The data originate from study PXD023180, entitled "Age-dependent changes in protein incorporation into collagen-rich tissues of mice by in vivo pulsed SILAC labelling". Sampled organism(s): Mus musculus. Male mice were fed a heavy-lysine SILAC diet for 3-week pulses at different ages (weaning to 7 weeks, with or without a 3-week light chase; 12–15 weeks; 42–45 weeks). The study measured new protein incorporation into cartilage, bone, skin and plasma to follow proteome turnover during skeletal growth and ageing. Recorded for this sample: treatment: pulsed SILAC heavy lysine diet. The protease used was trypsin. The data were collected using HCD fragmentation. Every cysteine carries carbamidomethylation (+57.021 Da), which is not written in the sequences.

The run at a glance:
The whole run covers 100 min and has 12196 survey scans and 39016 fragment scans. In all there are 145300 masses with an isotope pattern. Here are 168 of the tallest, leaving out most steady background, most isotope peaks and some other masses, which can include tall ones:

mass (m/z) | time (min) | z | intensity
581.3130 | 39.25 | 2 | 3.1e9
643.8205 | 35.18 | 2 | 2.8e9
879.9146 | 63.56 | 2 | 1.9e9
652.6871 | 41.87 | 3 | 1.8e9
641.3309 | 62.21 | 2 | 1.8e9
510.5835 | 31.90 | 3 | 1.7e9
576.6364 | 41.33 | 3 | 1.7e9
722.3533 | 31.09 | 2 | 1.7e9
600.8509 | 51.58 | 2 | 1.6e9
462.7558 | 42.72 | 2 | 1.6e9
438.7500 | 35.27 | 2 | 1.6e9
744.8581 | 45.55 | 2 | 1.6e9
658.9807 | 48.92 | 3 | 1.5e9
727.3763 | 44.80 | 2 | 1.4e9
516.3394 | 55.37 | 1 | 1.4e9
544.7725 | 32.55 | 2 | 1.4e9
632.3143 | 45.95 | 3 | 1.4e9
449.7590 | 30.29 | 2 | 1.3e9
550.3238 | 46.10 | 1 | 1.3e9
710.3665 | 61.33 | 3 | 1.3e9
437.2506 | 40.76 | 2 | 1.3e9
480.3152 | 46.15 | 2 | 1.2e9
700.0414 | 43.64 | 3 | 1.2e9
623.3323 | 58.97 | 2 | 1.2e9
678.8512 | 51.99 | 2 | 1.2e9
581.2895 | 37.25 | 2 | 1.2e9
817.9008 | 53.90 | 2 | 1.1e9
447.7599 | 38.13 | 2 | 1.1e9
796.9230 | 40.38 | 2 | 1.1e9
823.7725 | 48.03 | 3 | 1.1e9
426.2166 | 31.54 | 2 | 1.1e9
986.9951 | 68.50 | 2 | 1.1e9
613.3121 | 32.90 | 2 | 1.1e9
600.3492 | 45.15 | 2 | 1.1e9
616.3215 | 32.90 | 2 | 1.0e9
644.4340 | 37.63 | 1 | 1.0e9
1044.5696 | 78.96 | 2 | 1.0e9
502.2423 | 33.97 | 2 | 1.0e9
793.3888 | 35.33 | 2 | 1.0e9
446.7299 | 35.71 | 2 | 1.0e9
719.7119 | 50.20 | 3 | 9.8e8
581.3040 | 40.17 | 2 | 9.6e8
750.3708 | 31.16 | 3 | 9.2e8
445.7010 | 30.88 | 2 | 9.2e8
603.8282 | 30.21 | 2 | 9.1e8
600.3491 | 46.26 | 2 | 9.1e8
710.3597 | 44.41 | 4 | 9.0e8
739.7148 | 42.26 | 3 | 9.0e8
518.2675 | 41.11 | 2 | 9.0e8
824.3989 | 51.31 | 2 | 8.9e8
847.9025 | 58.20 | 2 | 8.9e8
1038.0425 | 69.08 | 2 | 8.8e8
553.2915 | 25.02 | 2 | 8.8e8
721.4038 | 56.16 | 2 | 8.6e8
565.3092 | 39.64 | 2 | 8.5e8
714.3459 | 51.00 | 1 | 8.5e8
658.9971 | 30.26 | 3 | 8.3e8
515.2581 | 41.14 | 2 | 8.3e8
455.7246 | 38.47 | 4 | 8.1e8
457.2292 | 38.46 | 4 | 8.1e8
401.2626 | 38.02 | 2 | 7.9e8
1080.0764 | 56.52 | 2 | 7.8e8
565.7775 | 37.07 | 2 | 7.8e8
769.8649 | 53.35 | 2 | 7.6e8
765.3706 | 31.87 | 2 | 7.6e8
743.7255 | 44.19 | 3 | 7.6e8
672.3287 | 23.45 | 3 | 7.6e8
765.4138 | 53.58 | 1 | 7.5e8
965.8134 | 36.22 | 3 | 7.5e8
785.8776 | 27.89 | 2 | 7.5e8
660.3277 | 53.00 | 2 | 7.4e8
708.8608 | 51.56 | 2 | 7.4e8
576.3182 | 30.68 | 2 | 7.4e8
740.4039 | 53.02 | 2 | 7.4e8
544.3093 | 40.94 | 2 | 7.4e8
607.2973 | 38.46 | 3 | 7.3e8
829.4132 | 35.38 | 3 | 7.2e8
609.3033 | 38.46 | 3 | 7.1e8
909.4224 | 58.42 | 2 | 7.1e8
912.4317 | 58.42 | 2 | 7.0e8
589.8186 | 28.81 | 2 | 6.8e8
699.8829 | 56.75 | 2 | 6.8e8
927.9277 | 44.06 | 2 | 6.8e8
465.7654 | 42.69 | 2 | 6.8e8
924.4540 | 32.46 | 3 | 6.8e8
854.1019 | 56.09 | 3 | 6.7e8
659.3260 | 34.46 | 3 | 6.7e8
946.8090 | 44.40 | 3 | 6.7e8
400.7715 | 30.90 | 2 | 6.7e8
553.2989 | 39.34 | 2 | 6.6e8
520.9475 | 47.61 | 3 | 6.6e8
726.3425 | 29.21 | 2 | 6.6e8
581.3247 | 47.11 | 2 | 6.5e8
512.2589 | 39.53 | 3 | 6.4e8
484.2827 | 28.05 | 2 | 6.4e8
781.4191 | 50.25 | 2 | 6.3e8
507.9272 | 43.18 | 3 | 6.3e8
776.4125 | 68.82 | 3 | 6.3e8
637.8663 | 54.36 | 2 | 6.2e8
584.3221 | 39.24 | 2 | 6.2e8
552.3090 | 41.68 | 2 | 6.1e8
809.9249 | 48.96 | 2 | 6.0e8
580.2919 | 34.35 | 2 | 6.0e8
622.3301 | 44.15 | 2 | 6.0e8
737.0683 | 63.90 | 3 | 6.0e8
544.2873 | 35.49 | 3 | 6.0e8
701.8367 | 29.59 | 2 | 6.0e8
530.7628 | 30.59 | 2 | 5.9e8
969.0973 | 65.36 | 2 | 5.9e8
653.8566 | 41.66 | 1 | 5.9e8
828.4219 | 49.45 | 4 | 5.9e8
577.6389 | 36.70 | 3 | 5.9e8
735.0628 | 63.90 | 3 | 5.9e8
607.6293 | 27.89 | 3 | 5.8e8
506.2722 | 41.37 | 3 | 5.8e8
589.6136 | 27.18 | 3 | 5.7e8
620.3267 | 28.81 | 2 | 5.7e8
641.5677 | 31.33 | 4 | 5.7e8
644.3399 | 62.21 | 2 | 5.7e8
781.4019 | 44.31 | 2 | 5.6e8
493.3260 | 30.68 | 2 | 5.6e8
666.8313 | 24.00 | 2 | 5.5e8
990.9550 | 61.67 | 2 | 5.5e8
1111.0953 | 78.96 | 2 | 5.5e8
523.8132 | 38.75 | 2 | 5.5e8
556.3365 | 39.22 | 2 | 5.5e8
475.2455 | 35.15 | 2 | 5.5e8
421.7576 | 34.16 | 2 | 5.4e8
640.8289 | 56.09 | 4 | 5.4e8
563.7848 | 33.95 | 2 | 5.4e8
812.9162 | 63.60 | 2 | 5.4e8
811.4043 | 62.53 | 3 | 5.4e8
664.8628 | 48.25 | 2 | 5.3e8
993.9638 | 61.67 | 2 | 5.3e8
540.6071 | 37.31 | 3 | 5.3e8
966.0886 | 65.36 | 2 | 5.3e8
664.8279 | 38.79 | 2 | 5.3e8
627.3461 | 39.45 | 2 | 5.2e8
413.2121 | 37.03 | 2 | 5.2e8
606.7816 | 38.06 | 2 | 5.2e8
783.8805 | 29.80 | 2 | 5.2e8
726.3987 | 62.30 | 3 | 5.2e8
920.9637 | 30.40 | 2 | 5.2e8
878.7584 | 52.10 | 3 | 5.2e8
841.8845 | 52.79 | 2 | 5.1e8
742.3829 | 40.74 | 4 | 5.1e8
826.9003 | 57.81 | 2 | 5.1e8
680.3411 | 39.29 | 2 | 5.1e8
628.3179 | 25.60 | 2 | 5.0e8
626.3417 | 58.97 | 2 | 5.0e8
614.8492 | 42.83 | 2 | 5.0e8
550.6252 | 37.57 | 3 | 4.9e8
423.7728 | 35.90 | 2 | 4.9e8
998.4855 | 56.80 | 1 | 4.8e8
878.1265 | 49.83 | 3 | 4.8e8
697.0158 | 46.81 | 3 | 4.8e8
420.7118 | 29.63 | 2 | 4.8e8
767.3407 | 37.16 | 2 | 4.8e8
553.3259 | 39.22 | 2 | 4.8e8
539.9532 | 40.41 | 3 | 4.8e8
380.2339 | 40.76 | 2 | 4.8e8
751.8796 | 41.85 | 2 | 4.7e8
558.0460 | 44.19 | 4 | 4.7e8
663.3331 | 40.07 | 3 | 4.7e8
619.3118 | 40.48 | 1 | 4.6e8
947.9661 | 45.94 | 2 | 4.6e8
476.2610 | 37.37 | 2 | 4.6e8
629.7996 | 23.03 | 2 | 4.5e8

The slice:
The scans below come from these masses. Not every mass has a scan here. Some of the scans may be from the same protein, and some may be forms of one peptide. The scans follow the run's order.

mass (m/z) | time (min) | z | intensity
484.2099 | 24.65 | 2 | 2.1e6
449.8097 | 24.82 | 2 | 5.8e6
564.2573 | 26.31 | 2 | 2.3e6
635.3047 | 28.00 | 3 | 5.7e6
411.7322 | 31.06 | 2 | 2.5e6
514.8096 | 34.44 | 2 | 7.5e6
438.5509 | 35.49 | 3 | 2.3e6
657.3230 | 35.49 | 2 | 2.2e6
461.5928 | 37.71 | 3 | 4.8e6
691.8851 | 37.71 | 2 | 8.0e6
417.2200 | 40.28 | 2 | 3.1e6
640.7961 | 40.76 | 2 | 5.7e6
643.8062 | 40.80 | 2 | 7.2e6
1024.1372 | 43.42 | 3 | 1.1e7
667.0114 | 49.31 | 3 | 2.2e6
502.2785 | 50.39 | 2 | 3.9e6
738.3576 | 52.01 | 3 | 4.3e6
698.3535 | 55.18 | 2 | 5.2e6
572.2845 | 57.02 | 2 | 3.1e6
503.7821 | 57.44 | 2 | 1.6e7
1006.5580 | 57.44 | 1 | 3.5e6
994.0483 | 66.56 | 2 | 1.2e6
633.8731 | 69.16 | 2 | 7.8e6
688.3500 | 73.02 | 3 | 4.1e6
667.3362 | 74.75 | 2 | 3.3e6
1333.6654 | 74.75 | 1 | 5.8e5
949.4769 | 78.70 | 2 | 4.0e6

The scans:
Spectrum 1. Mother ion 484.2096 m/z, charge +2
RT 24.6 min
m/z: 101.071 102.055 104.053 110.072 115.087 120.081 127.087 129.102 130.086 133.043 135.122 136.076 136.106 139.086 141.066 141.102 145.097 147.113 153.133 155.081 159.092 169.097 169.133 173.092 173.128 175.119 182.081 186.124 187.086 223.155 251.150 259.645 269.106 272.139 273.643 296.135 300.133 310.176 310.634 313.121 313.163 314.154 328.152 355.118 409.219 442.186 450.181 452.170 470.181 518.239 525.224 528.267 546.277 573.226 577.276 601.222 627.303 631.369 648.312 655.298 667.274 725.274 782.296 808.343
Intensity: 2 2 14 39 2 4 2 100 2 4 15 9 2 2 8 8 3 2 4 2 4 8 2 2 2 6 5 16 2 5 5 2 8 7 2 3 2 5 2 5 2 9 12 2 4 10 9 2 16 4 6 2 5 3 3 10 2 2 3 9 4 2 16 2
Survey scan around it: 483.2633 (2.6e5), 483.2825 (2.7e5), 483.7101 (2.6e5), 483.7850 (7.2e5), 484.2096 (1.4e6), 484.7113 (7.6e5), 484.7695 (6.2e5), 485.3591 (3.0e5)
Interpretation: GKGGSMHMY (confident)
Protein: Pyruvate dehydrogenase E1 component subunit alpha, somatic form, mitochondrial (Pdha1, P35486) (or a close relative)
What each peak is: immonium M = 104.053 | immonium H = 110.072 | immonium Y = 136.076 | b2-NH3 = 169.097 | y1 = 182.081 | b2 = 186.124 | y2 = 313.121 | b7++ = 328.152 | y3 = 450.181 | b6 = 518.239 | a7 = 627.303 | b7 = 655.298 | y6 = 725.274 | y7 = 782.296

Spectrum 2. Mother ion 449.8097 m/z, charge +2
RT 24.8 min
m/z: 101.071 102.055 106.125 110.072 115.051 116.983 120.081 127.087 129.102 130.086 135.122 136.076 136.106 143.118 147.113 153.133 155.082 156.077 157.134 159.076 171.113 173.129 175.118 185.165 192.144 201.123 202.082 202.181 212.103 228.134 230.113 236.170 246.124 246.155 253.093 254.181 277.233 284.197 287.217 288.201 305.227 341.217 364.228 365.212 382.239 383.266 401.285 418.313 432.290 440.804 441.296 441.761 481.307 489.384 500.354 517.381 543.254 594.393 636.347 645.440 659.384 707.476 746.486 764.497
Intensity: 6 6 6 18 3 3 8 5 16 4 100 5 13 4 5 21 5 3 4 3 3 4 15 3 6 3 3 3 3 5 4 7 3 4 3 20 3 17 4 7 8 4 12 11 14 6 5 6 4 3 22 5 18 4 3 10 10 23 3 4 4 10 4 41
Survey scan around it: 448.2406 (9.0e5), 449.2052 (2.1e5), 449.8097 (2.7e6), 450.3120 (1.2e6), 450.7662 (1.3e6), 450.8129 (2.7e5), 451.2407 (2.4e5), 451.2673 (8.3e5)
Interpretation: K[+6.0201]GILQSLK[+6.0201] (confident)
Protein: Cytosolic carboxypeptidase 1 (Agtpbp1, Q641K1)
What each peak is: immonium Q = 101.071 | y1-H2O = 135.122 | y1-NH3 = 136.106 | y1 = 153.133 | b2-NH3 = 175.118 | b2 = 192.144 | a3 = 277.233 | internal GIL = 284.197 | b3-H2O = 287.217 | b3-NH3 = 288.201 | b3 = 305.227 | b4-NH3 = 401.285 | b4 = 418.313 | prec-H2O++ = 440.804 | prec-NH3++ = 441.296 | y4 = 481.307 | y5 = 594.393 | y6 = 707.476 | b7 = 746.486 | y7 = 764.497

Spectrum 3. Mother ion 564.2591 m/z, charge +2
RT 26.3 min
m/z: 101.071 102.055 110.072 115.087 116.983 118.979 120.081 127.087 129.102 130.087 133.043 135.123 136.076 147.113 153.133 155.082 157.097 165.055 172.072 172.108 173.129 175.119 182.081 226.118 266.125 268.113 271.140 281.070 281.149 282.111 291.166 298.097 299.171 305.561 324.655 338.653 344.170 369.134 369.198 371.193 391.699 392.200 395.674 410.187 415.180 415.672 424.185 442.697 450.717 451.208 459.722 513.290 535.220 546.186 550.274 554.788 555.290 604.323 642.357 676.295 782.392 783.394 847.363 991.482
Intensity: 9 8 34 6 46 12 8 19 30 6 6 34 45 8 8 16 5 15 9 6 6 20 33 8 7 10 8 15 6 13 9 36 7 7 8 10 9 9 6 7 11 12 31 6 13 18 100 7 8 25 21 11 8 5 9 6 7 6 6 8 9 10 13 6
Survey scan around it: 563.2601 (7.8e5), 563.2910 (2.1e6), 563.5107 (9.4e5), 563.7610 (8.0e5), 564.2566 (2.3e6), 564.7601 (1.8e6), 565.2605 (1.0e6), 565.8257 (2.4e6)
Interpretation: CHAGHLNGVY (confident)
Protein: Fibrinogen gamma chain (Fgg, Q8VCM7)
What each peak is: immonium H = 110.072 | internal GV-CO = 129.102 | a1 = 133.043 | immonium Y = 136.076 | internal GV = 157.097 | internal NG = 172.072 | y1 = 182.081 | internal HAG = 266.125 | internal NGV = 271.140 | y2 = 281.149 | b5++ = 282.111 | b2 = 298.097 | b6++ = 338.653 | b3 = 369.134 | b7++ = 395.674 | b8-H2O++ = 415.180 | b8-NH3++ = 415.672 | b8++ = 424.185 | b6 = 676.295 | b8 = 847.363

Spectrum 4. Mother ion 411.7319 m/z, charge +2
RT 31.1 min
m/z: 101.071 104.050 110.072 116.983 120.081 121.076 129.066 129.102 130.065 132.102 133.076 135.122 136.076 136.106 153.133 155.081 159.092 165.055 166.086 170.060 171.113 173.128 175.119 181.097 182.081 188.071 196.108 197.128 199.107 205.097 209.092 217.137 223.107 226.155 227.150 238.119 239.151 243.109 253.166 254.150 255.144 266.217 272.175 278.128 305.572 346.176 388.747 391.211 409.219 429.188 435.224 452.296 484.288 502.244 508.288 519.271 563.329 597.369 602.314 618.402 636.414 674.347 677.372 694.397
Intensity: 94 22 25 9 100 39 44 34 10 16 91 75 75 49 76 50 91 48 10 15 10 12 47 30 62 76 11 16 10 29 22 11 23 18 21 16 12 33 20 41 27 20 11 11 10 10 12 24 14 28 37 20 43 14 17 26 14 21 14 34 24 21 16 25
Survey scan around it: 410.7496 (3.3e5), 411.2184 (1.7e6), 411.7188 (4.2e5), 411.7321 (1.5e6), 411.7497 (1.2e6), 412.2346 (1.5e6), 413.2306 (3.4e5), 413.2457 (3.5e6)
Interpretation: GANQWIK[+6.0201] (confident)
Protein: Pyruvate dehydrogenase E1 component subunit alpha, somatic form, mitochondrial (Pdha1, P35486)
What each peak is: a2 = 101.071 | b2 = 129.066 | y1-H2O = 135.122 | y1-NH3 = 136.106 | y1 = 153.133 | immonium W = 159.092 | b3 = 243.109 | y2 = 266.217 | internal NQW = 429.188 | y3 = 452.296 | y4-NH3 = 563.329 | y5-NH3 = 677.372 | y5 = 694.397

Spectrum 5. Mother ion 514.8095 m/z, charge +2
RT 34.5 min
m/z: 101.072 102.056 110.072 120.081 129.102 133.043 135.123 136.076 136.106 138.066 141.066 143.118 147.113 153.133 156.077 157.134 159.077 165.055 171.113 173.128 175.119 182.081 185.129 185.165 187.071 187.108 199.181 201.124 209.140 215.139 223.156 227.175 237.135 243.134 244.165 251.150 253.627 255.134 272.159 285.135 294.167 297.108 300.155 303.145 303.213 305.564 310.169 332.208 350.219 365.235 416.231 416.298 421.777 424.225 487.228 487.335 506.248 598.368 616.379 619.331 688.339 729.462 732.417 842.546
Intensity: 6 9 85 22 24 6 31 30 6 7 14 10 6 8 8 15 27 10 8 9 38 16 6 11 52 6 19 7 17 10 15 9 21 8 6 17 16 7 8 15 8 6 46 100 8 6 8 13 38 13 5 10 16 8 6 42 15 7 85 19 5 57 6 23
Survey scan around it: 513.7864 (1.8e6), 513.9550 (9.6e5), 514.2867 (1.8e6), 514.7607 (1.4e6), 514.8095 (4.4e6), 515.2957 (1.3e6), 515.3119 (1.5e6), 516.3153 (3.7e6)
Interpretation: GELLEAIKR (confident)
Protein: Superoxide dismutase [Mn], mitochondrial (Sod2, P09671)
What each peak is: immonium E = 102.056 | a2 = 159.077 | y1 = 175.119 | b2 = 187.071 | a3 = 272.159 | b3 = 300.155 | y2 = 303.213 | y6++ = 365.235 | y3 = 416.298 | y7++ = 421.777 | y4 = 487.335 | y5-H2O = 598.368 | y5 = 616.379 | y6 = 729.462 | y7 = 842.546

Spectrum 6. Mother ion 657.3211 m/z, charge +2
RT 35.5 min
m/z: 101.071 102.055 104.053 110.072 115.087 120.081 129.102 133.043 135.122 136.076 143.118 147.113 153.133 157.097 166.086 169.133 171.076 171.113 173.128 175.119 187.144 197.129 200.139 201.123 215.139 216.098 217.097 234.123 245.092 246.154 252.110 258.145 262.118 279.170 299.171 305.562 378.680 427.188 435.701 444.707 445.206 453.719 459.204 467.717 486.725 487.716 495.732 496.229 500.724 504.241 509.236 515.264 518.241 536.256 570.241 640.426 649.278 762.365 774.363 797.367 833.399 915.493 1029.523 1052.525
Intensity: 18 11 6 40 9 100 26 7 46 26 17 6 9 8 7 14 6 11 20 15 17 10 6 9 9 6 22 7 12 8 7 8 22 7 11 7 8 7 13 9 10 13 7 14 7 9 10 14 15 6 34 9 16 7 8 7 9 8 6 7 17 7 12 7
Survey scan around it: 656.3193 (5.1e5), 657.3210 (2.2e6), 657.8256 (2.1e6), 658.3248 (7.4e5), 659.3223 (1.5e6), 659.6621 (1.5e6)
Interpretation: FNGGGHINHTIF (confident)
Protein: Superoxide dismutase [Mn], mitochondrial (Sod2, P09671)
What each peak is: immonium H = 110.072 | immonium F = 120.081 | y1 = 166.086 | a2 = 234.123 | b2-NH3 = 245.092 | internal GGH = 252.110 | b2 = 262.118 | y2 = 279.170 | b9-NH3++ = 459.204 | b9++ = 467.717 | b10-H2O++ = 509.236 | b10++ = 518.241 | b6 = 570.241 | b8 = 797.367 | y10 = 1052.525

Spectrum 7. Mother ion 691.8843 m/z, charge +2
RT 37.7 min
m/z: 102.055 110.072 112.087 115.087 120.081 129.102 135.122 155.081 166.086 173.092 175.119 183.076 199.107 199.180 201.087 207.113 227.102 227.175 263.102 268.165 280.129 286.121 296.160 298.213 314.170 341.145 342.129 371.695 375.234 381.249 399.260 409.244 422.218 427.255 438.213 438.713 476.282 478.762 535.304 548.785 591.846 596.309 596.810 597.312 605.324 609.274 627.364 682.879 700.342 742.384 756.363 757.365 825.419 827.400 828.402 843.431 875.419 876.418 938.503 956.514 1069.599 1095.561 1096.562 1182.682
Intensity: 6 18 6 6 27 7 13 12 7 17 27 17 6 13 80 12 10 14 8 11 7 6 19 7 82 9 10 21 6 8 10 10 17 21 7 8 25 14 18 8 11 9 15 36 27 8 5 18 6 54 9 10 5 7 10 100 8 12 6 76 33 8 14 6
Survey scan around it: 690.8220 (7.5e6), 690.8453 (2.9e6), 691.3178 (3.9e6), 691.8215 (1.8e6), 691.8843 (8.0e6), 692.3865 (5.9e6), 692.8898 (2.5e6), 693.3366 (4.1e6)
Interpretation: EALLLTHETSIR (confident)
Protein: Fibrinogen gamma chain (Fgg, Q8VCM7)
What each peak is: a1 = 102.055 | immonium H = 110.072 | immonium R-NH3 = 112.087 | a2 = 173.092 | y1 = 175.119 | b2-H2O = 183.076 | internal LL-CO = 199.180 | b2 = 201.087 | internal LL = 227.175 | b3-H2O = 296.160 | internal ALL = 298.213 | b3 = 314.170 | y6++ = 371.695 | y3 = 375.234 | a4 = 399.260 | b4-H2O = 409.244 | y7++ = 422.218 | b4 = 427.255 | y4 = 476.282 | y8++ = 478.762 | y9++ = 535.304 | y10++ = 591.846 | y5 = 605.324 | y11++ = 627.364 | prec-H2O++ = 682.879 | y6 = 742.384 | y7-H2O = 825.419 | y7 = 843.431 | y8-H2O = 938.503 | y8 = 956.514 | y9 = 1069.599 | b10 = 1095.561 | y10 = 1182.682

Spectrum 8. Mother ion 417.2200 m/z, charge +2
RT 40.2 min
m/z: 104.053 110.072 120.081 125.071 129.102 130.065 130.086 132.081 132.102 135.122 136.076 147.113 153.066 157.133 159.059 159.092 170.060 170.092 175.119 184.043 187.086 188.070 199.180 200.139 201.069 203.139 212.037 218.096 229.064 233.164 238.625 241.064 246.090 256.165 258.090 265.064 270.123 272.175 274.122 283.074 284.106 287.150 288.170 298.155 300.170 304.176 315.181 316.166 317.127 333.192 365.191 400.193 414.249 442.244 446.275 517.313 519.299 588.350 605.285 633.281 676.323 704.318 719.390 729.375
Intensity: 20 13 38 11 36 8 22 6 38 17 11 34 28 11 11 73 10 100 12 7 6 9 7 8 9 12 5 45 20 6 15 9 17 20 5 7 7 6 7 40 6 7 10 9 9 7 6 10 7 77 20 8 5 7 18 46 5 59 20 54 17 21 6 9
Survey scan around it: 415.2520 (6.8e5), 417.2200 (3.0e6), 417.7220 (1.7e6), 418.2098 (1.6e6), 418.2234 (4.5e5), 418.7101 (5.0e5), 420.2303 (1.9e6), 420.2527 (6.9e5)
Interpretation: NMAALWK (confident)
Protein: Pyruvate dehydrogenase E1 component subunit alpha, somatic form, mitochondrial (Pdha1, P35486)
What each peak is: immonium M = 104.053 | y1-H2O = 129.102 | y1-NH3 = 130.086 | y1 = 147.113 | immonium W = 159.092 | a2 = 218.096 | b2-NH3 = 229.064 | b2 = 246.090 | internal AAL = 256.165 | internal MAA = 274.122 | y2-H2O = 315.181 | y2-NH3 = 316.166 | b3 = 317.127 | y2 = 333.192 | internal AALW = 442.244 | y3 = 446.275 | y4 = 517.313 | y5 = 588.350 | y6 = 719.390

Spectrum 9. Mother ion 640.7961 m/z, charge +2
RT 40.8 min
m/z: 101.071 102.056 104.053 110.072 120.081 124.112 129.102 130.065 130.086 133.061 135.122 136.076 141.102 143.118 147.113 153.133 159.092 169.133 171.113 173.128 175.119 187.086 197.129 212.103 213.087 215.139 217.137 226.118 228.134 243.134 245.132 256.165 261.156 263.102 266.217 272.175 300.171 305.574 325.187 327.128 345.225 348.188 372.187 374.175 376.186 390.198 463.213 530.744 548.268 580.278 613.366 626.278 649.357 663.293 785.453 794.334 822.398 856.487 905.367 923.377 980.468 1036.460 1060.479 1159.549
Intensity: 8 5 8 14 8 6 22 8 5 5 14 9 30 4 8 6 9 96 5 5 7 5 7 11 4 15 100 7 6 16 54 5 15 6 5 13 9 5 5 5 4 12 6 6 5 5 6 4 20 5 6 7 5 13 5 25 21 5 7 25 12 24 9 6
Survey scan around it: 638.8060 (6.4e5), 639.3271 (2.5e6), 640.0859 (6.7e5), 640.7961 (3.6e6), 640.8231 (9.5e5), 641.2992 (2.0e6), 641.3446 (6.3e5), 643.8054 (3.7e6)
Interpretation: LMIEMDGTENK (confident)
Protein: Alpha-enolase (Eno1, P17182)
What each peak is: immonium E = 102.056 | immonium M = 104.053 | y1-H2O = 129.102 | y1-NH3 = 130.086 | y1 = 147.113 | a2 = 217.137 | b2 = 245.132 | y2 = 261.156 | y3-H2O = 372.187 | internal MIE = 374.175 | y3 = 390.198 | y5 = 548.268 | y6 = 663.293 | y7 = 794.334 | y8-H2O = 905.367 | y8 = 923.377 | y9 = 1036.460

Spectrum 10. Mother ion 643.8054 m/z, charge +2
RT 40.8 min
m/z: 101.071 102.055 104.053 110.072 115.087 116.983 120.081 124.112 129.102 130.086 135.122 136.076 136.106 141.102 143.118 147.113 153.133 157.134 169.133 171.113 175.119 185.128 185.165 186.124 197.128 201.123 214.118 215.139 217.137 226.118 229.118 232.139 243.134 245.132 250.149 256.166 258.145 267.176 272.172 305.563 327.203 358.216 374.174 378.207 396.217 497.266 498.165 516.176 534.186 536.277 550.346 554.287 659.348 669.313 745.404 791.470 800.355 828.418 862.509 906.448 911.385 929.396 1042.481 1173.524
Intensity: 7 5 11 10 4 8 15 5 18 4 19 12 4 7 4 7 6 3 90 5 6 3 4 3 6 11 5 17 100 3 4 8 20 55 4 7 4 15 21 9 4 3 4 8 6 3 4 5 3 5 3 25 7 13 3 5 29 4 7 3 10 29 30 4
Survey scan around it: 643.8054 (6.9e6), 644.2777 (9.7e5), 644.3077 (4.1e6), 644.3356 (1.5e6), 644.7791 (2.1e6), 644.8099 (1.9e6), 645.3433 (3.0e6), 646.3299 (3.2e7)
Against scan 9, the neutral mass is about 6.02 Da heavier. Shared peaks include scan 9's b2. Moved by the same mass: that scan's y1 to 153.133, y2 to 267.176, y3 to 396.217, y5 to 554.287, y6 to 669.313.
Interpretation: LMIEMDGTENK[+6.0201] (confident)
Protein: Alpha-enolase (Eno1, P17182)
What each peak is: immonium E = 102.055 | immonium M = 104.053 | y1-H2O = 135.122 | y1-NH3 = 136.106 | y1 = 153.133 | internal IE-CO = 215.139 | a2 = 217.137 | internal IE = 243.134 | b2 = 245.132 | y2-NH3 = 250.149 | y2 = 267.176 | b3 = 358.216 | internal MIE = 374.174 | y3-H2O = 378.207 | y3 = 396.217 | y4 = 497.266 | y5-H2O = 536.277 | y5 = 554.287 | y6 = 669.313 | y7 = 800.355 | y8-H2O = 911.385 | y8 = 929.396 | y9 = 1042.481 | y10 = 1173.524

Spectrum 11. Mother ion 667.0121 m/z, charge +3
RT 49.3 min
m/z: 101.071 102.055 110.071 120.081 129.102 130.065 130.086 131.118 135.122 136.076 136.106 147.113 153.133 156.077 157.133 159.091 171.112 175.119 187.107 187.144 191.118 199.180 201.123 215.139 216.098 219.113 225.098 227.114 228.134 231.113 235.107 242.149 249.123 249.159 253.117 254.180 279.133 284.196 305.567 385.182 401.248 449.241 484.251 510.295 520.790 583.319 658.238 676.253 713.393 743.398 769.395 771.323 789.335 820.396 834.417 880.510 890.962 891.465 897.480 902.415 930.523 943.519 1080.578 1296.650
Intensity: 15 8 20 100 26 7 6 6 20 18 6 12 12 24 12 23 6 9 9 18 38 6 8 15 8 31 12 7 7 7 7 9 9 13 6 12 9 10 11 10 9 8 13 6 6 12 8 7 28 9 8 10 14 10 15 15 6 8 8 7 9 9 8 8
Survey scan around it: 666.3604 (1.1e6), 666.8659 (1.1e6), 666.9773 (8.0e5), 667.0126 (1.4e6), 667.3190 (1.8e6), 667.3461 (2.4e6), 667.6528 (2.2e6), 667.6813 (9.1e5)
Interpretation: FAIGSQVSEHSIVQDFTK[+6.0201] (confident)
Protein: DNA replication licensing factor MCM5 (Mcm5, P49718)
What each peak is: immonium Q = 101.071 | immonium E = 102.055 | immonium H = 110.071 | immonium F = 120.081 | y1-H2O = 135.122 | y1-NH3 = 136.106 | y1 = 153.133 | a2 = 191.118 | b2 = 219.113 | internal AIG = 242.149 | y2 = 254.180 | y3 = 401.248 | y6 = 743.398 | y15++ = 834.417 | y16++ = 890.962 | y16++ isotope = 891.465 | b9-NH3 = 902.415 | y8 = 943.519 | y9 = 1080.578 | y11 = 1296.650

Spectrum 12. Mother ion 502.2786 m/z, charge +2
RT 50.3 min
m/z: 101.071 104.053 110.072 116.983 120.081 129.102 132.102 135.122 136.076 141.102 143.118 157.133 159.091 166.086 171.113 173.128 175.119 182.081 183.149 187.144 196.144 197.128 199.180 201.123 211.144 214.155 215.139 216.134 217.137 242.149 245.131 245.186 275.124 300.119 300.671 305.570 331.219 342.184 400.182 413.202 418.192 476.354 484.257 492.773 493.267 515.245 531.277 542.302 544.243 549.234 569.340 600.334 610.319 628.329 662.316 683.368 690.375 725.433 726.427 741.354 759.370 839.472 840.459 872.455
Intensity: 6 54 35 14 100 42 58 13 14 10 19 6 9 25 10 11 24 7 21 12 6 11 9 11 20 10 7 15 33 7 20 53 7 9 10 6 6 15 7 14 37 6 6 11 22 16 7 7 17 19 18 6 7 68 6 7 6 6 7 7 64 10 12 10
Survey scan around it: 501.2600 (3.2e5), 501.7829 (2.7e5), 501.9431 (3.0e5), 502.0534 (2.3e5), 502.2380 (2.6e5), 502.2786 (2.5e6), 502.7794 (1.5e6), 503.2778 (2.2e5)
Interpretation: SKSDPIMLL (confident)
Protein: Pyruvate dehydrogenase E1 component subunit alpha, somatic form, mitochondrial (Pdha1, P35486) (or a close relative)
What each peak is: immonium M = 104.053 | y1 = 132.102 | b2 = 216.134 | y2 = 245.186 | internal SDP = 300.119 | internal PIM = 342.184 | b4-H2O = 400.182 | internal SDPI = 413.202 | b4 = 418.192 | b5 = 515.245 | a6 = 600.334 | b6-H2O = 610.319 | b6 = 628.329 | b7-H2O = 741.354 | b7 = 759.370 | b8 = 872.455

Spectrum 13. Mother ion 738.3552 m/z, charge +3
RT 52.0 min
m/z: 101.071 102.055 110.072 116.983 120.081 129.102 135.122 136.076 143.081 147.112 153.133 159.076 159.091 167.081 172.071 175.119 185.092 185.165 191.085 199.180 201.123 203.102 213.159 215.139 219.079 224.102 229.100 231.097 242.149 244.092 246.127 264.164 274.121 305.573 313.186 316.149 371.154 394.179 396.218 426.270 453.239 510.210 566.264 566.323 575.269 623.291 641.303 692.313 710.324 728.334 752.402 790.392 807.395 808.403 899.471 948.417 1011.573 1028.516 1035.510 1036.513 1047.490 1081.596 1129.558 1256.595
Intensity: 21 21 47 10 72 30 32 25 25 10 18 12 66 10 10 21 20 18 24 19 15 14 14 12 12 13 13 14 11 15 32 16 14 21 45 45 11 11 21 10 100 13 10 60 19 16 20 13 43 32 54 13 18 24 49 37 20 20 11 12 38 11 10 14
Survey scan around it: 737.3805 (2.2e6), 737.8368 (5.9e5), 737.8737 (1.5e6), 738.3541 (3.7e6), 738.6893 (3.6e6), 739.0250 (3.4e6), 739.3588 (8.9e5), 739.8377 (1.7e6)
Interpretation: EGFGHLSPTGTTEFWLGNEK[+6.0201] (confident)
Protein: Fibrinogen gamma chain (Fgg, Q8VCM7)
What each peak is: a1 = 102.055 | immonium H = 110.072 | immonium F = 120.081 | y1-H2O = 135.122 | y1 = 153.133 | a2 = 159.076 | immonium W = 159.091 | internal SP-H2O = 167.081 | internal GN = 172.071 | internal SP = 185.092 | internal LS = 201.123 | internal TT = 203.102 | internal TE = 231.097 | internal NE = 244.092 | y2-H2O = 264.164 | y3 = 396.218 | y4 = 453.239 | b5-H2O = 510.210 | y5 = 566.323 | b6-H2O = 623.291 | b6 = 641.303 | b7-H2O = 710.324 | b7 = 728.334 | y6 = 752.402 | y7 = 899.471 | y8 = 1028.516 | y9 = 1129.558

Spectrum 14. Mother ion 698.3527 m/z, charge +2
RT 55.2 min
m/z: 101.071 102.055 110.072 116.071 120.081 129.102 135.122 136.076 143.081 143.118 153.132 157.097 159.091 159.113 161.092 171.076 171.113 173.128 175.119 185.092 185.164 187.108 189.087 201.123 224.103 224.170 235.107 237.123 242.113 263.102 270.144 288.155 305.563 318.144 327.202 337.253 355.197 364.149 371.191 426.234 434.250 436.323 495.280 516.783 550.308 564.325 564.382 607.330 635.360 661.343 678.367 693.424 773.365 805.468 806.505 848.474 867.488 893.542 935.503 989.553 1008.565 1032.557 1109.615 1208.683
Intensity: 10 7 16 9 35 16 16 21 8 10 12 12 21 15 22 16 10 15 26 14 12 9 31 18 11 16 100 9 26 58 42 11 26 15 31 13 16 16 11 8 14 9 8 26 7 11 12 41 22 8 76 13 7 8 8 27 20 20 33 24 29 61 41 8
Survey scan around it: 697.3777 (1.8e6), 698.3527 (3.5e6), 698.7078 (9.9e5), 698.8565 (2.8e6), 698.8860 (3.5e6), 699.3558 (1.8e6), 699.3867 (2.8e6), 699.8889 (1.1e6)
Interpretation: DFTPSGIAGAFR[+0.9840]R (fairly confident)
Protein: ATP synthase F(0) complex subunit f, mitochondrial (Atp5mf, P56135)
What each peak is: immonium F = 120.081 | y1 = 175.119 | internal PSG-H2O = 224.103 | a2 = 235.107 | internal PSG = 242.113 | b2 = 263.102 | internal PSGI = 355.197 | b3 = 364.149 | internal PSGIA = 426.234 | y10++ = 516.783 | y4 = 550.308 | y5 = 607.330 | y6-NH3 = 661.343 | y6 = 678.367 | y8 = 848.474 | y9 = 935.503 | y10 = 1032.557

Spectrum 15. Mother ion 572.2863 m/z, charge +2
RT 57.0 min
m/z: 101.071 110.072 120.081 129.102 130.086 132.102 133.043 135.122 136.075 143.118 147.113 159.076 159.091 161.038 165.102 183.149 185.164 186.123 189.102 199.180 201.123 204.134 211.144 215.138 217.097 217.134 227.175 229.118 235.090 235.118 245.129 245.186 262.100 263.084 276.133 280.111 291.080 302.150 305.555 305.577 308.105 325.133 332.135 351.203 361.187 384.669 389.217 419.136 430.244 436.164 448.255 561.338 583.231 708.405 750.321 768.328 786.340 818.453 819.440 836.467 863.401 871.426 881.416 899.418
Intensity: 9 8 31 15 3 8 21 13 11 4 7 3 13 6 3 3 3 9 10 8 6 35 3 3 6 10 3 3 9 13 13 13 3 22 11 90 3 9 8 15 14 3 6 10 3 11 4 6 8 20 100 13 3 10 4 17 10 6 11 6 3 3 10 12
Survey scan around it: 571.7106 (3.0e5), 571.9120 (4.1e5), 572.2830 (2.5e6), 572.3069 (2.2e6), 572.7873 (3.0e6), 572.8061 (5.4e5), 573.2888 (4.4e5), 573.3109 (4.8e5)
Interpretation: CFQFLPFGK (confident)
Protein: Carnitine O-palmitoyltransferase 1, muscle isoform (Cpt1b, Q924X2)
What each peak is: immonium Q = 101.071 | immonium F = 120.081 | y1-H2O = 129.102 | y1-NH3 = 130.086 | a1 = 133.043 | y1 = 147.113 | internal LP-CO = 183.149 | y2-H2O = 186.123 | y2 = 204.134 | internal LP = 211.144 | internal PF-CO = 217.134 | internal PF = 245.129 | internal FQ = 276.133 | a2 = 280.111 | internal PFG = 302.150 | b2 = 308.105 | y3 = 351.203 | internal QFL = 389.217 | b3-NH3 = 419.136 | y4-H2O = 430.244 | b3 = 436.164 | y4 = 448.255 | y5 = 561.338 | b4 = 583.231 | y6 = 708.405 | y7-NH3 = 819.440 | y7 = 836.467

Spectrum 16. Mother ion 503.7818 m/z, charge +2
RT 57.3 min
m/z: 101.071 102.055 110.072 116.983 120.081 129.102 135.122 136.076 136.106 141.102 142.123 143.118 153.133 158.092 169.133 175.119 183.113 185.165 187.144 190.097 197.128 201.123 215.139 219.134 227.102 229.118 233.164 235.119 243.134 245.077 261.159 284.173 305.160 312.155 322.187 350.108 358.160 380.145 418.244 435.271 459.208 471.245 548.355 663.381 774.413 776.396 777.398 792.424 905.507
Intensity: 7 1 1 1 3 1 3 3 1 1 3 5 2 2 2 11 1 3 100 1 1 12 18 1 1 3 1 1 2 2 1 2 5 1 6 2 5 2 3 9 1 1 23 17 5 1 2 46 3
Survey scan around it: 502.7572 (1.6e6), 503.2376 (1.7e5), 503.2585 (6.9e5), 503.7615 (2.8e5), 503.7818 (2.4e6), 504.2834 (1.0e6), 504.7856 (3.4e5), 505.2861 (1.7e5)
Interpretation: TLEDILFR (confident)
Protein: Fibrinogen gamma chain (Fgg, Q8VCM7)
What each peak is: immonium E = 102.055 | immonium F = 120.081 | y1-NH3 = 158.092 | y1 = 175.119 | a2 = 187.144 | b2-H2O = 197.128 | internal DI-CO = 201.123 | b2 = 215.139 | internal DI = 229.118 | internal LF-CO = 233.164 | internal LE = 243.134 | internal ED = 245.077 | internal LF = 261.159 | y2-NH3 = 305.160 | y2 = 322.187 | internal LED = 358.160 | y3-NH3 = 418.244 | y3 = 435.271 | b4 = 459.208 | internal LEDI = 471.245 | y4 = 548.355 | y5 = 663.381 | y6-H2O = 774.413 | y6 = 792.424 | y7 = 905.507

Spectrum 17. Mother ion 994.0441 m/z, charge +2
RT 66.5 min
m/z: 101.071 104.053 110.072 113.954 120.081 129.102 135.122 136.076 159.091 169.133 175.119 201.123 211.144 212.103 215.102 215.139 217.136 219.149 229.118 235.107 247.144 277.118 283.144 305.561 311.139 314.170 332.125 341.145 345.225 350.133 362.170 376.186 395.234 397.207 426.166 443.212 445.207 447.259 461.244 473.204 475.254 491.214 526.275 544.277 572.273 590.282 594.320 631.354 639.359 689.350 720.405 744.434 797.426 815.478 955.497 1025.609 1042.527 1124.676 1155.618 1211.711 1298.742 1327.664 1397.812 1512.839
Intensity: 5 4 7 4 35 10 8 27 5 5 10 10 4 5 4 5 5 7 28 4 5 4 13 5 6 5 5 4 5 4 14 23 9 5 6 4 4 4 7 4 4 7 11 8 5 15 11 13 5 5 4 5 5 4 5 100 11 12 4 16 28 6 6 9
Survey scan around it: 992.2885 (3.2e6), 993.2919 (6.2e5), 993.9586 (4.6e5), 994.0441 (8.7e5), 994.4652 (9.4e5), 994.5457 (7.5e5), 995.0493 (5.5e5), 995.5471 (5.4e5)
Interpretation: VEFVDVSSVPLAIGLTGQR (confident)
Protein: RNA-binding protein 39 (Rbm39, Q8VH51)
What each peak is: immonium Q = 101.071 | immonium F = 120.081 | y1 = 175.119 | a2 = 201.123 | internal PL = 211.144 | internal VD = 215.102 | internal LT = 215.139 | internal FV-CO = 219.149 | b2 = 229.118 | internal FV = 247.144 | internal EF = 277.118 | internal VDV = 314.170 | internal FVD = 362.170 | b3 = 376.186 | a4 = 447.259 | y4 = 461.244 | b4 = 475.254 | internal EFVD = 491.214 | b5-H2O = 572.273 | b5 = 590.282 | y6 = 631.354 | b6 = 689.350 | y7 = 744.434 | y8 = 815.478 | y10 = 1025.609 | y11 = 1124.676 | y12 = 1211.711 | y13 = 1298.742 | y14 = 1397.812 | y15 = 1512.839

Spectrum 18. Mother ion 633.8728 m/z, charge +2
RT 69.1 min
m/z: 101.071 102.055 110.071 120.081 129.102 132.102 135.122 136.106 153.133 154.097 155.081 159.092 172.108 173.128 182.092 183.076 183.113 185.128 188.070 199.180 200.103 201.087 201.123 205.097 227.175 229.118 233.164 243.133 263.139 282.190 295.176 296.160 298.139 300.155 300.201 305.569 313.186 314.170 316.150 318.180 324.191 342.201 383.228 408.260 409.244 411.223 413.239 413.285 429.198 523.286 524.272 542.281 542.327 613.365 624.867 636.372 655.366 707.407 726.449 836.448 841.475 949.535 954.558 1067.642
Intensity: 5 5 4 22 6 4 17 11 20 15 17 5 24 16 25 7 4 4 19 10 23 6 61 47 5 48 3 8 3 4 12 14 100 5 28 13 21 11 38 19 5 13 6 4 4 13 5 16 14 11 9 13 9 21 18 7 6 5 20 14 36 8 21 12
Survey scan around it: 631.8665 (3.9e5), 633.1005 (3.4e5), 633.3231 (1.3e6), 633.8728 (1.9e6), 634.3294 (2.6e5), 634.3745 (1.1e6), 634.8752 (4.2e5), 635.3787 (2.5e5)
Interpretation: QALLDIAELFK[+6.0201] (confident)
Protein: Carnitine O-palmitoyltransferase 1, muscle isoform (Cpt1b, Q924X2)
What each peak is: a1 = 101.071 | immonium E = 102.055 | immonium F = 120.081 | y1-H2O = 135.122 | y1-NH3 = 136.106 | y1 = 153.133 | a2 = 172.108 | b2-H2O = 182.092 | b2-NH3 = 183.076 | internal AL = 185.128 | internal LL-CO = 199.180 | b2 = 200.103 | internal AE = 201.087 | internal LD-CO = 201.123 | internal LL = 227.175 | internal LD = 229.118 | internal EL = 243.133 | y2-H2O = 282.190 | b3-H2O = 295.176 | b3-NH3 = 296.160 | internal DIA = 300.155 | y2 = 300.201 | b3 = 313.186 | internal IAE = 314.170 | internal LLD = 342.201 | b4-H2O = 408.260 | b4-NH3 = 409.244 | internal ALLD = 413.239 | y3 = 413.285 | internal DIAE = 429.198 | b5-H2O = 523.286 | b5-NH3 = 524.272 | y4 = 542.327 | y5 = 613.365 | prec-H2O++ = 624.867 | b6-H2O = 636.372 | b7-H2O = 707.407 | y6 = 726.449 | b8-H2O = 836.448 | y7 = 841.475 | b9-H2O = 949.535 | y8 = 954.558 | y9 = 1067.642

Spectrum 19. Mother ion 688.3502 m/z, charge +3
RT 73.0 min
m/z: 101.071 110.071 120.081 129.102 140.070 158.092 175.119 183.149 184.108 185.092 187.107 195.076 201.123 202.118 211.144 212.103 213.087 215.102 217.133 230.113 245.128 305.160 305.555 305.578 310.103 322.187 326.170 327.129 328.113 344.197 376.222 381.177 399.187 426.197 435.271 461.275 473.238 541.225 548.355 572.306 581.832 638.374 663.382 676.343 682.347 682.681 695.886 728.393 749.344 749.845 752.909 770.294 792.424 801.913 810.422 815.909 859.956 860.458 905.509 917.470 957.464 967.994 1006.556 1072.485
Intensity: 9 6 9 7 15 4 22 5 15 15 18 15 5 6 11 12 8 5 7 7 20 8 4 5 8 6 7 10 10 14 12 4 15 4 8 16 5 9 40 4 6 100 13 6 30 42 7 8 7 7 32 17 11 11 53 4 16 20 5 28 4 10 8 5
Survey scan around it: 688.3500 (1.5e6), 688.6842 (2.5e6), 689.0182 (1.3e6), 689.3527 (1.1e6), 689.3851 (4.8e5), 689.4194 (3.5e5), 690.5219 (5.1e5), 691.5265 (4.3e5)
Against scan 16, the neutral mass is about 1056.48 Da heavier. The peaks in common include that scan's y1, y2, y3, y4, y5, y6 and y7.
Interpretation: QTDVDNDLRTLEDILFR (confident)
Protein: Fibrinogen gamma chain (Fgg, Q8VCM7)
What each peak is: a1 = 101.071 | immonium F = 120.081 | y1-NH3 = 158.092 | y1 = 175.119 | internal DV-CO = 187.107 | a2 = 202.118 | b2-H2O = 212.103 | b2-NH3 = 213.087 | internal DV = 215.102 | b2 = 230.113 | y2-NH3 = 305.160 | y2 = 322.187 | b3-H2O = 327.129 | b3-NH3 = 328.113 | b4-H2O = 426.197 | y3 = 435.271 | b5-H2O = 541.225 | y4 = 548.355 | y9++ = 581.832 | y10++ = 638.374 | y5 = 663.382 | prec-H2O+++ = 682.347 | prec-NH3+++ = 682.681 | y11++ = 695.886 | b13-H2O++ = 749.344 | b13-H2O++ isotope = 749.845 | y12++ = 752.909 | b7-H2O = 770.294 | y6 = 792.424 | y13-NH3++ = 801.913 | y13++ = 810.422 | y14++ = 859.956 | y14++ isotope = 860.458 | y7 = 905.509 | y15++ = 917.470 | y16++ = 967.994 | y8 = 1006.556

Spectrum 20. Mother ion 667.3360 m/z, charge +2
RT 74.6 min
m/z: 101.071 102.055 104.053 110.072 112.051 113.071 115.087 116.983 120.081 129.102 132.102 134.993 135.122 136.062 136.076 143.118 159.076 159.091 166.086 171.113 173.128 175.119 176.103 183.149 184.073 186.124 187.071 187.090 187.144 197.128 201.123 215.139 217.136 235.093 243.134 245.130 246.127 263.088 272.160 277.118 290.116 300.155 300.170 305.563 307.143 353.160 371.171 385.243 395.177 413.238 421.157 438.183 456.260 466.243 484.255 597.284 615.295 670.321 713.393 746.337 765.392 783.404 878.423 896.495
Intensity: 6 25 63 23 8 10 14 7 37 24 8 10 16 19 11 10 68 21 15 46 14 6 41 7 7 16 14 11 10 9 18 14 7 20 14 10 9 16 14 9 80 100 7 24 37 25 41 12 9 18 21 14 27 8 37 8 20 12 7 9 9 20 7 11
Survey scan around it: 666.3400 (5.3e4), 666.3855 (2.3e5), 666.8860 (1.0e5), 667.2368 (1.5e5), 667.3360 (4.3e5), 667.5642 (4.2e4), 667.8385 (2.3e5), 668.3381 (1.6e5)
Interpretation: LGELPSWIMMR[+0.9840] (fairly confident)
Protein: ATP synthase F(0) complex subunit f, mitochondrial (Atp5mf, P56135)
What each peak is: immonium E = 102.055 | immonium M = 104.053 | a2 = 143.118 | y1-NH3 = 159.076 | immonium W = 159.091 | b2 = 171.113 | y1 = 176.103 | internal GE = 187.071 | internal EL-CO = 215.139 | internal IM-CO = 217.136 | internal MM-CO = 235.093 | internal EL = 243.134 | internal IM = 245.130 | internal MM = 263.088 | a3 = 272.160 | y2-NH3 = 290.116 | b3 = 300.155 | internal WI = 300.170 | y2 = 307.143 | internal PSW-H2O = 353.160 | internal PSW = 371.171 | a4 = 385.243 | b4 = 413.238 | y3-NH3 = 421.157 | y3 = 438.183 | internal LPSW = 484.255 | internal PSWIM = 615.295 | internal PSWIMM = 746.337 | b7-H2O = 765.392 | b7 = 783.404 | b8 = 896.495

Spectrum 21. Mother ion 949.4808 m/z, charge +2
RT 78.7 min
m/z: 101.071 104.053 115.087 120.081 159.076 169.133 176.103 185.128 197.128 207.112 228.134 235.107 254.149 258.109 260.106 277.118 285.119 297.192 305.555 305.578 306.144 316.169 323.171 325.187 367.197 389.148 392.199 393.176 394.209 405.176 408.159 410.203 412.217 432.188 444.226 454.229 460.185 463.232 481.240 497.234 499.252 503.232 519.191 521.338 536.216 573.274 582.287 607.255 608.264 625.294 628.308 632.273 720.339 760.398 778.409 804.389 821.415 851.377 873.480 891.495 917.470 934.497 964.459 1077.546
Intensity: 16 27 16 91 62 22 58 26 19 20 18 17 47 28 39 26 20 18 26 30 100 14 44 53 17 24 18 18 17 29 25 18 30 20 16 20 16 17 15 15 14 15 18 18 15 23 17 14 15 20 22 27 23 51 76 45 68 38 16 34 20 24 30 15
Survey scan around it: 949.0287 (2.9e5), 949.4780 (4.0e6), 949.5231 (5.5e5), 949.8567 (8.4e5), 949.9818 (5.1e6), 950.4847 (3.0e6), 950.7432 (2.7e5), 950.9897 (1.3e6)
Interpretation: LAMQEFMILPVGASSFR[+0.9840] (fairly confident)
Protein: Alpha-enolase (Eno1, P17182)
What each peak is: immonium Q = 101.071 | immonium M = 104.053 | immonium F = 120.081 | y1-NH3 = 159.076 | internal PV-CO = 169.133 | y1 = 176.103 | b2 = 185.128 | internal PV = 197.128 | internal SF-CO = 207.112 | internal VGA = 228.134 | internal SF = 235.107 | internal PVG = 254.149 | internal QE = 258.109 | internal MQ = 260.106 | internal EF = 277.118 | y2-NH3 = 306.144 | b3 = 316.169 | y2 = 323.171 | internal PVGA = 325.187 | internal MQE = 389.148 | internal FMI = 392.199 | y3-NH3 = 393.176 | internal QEF = 405.176 | internal EFM = 408.159 | y3 = 410.203 | internal PVGAS = 412.217 | b4 = 444.226 | internal AMQE = 460.185 | y4 = 497.234 | internal PVGASS = 499.252 | internal MQEF = 536.216 | b5 = 573.274 | y6-NH3 = 608.264 | y6 = 625.294 | b6 = 720.339 | y8-NH3 = 804.389 | y8 = 821.415 | b7 = 851.377 | y9-NH3 = 917.470 | y9 = 934.497 | b8 = 964.459 | b9 = 1077.546

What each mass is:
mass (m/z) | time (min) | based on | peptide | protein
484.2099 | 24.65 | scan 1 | GKGGSMHMY | Pdha1 (or a close relative)
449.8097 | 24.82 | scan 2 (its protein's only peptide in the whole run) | K[+6.0201]GILQSLK[+6.0201] | Agtpbp1 (rests on one peptide)
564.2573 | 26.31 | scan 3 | CHAGHLNGVY | Fgg
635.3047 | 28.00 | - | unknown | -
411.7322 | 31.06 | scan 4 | GANQWIK[+6.0201] | Pdha1
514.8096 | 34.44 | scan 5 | GELLEAIKR | Sod2
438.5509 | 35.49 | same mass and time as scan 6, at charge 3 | FNGGGHINHTIF | Sod2
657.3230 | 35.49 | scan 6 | FNGGGHINHTIF | Sod2
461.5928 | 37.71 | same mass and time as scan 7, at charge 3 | EALLLTHETSIR | Fgg
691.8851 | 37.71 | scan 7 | EALLLTHETSIR | Fgg
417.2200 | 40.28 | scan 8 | NMAALWK | Pdha1
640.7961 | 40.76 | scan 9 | LMIEMDGTENK | Eno1
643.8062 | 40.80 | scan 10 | LMIEMDGTENK[+6.0201] | Eno1
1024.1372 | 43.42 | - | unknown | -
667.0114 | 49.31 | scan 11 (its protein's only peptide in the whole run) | FAIGSQVSEHSIVQDFTK[+6.0201] | Mcm5 (rests on one peptide)
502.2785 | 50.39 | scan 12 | SKSDPIMLL | Pdha1 (or a close relative)
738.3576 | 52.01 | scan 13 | EGFGHLSPTGTTEFWLGNEK[+6.0201] | Fgg
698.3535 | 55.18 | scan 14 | DFTPSGIAGAFR[+0.9840]R | Atp5mf
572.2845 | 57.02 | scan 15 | CFQFLPFGK | Cpt1b
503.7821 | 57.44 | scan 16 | TLEDILFR | Fgg
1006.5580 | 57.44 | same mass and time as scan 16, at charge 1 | TLEDILFR | Fgg
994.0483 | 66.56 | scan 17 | VEFVDVSSVPLAIGLTGQR | Rbm39
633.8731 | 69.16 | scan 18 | QALLDIAELFK[+6.0201] | Cpt1b
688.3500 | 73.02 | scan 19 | QTDVDNDLRTLEDILFR | Fgg
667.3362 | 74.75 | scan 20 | LGELPSWIMMR[+0.9840] | Atp5mf
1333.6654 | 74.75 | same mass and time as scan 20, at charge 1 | LGELPSWIMMR[+0.9840] | Atp5mf
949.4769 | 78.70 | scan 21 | LAMQEFMILPVGASSFR[+0.9840] | Eno1

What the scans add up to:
- Scans 1, 4, 8 and 12: 4 peptides of Pyruvate dehydrogenase E1 component subunit alpha, somatic form, mitochondrial (Pdha1, P35486). These scans cover residues 148-156, 209-215, 312-320 and 379-385 of its 390 residues. 2 of the peptides could also come from a close relative.
- Scans 3, 7, 13, 16 and 19: 5 peptides of Fibrinogen gamma chain (Fgg, Q8VCM7). These scans cover residues 58-74, 122-133, 238-257 and 364-373 of its 436 residues.
- Scans 5 and 6: 2 peptides of Superoxide dismutase [Mn], mitochondrial (Sod2, P09671). These scans cover residues 90-101 and 115-123 of its 222 residues.
- Scans 9, 10 and 21: 2 peptides of Alpha-enolase (Eno1, P17182). These scans cover residues 93-103 and 163-179 of its 434 residues.
- Scans 14 and 20: 2 peptides of ATP synthase F(0) complex subunit f, mitochondrial (Atp5mf, P56135). These scans cover residues 17-40 of its 88 residues.
- Scans 15 and 18: 2 peptides of Carnitine O-palmitoyltransferase 1, muscle isoform (Cpt1b, Q924X2). These scans cover residues 548-556 and 756-766 of its 772 residues.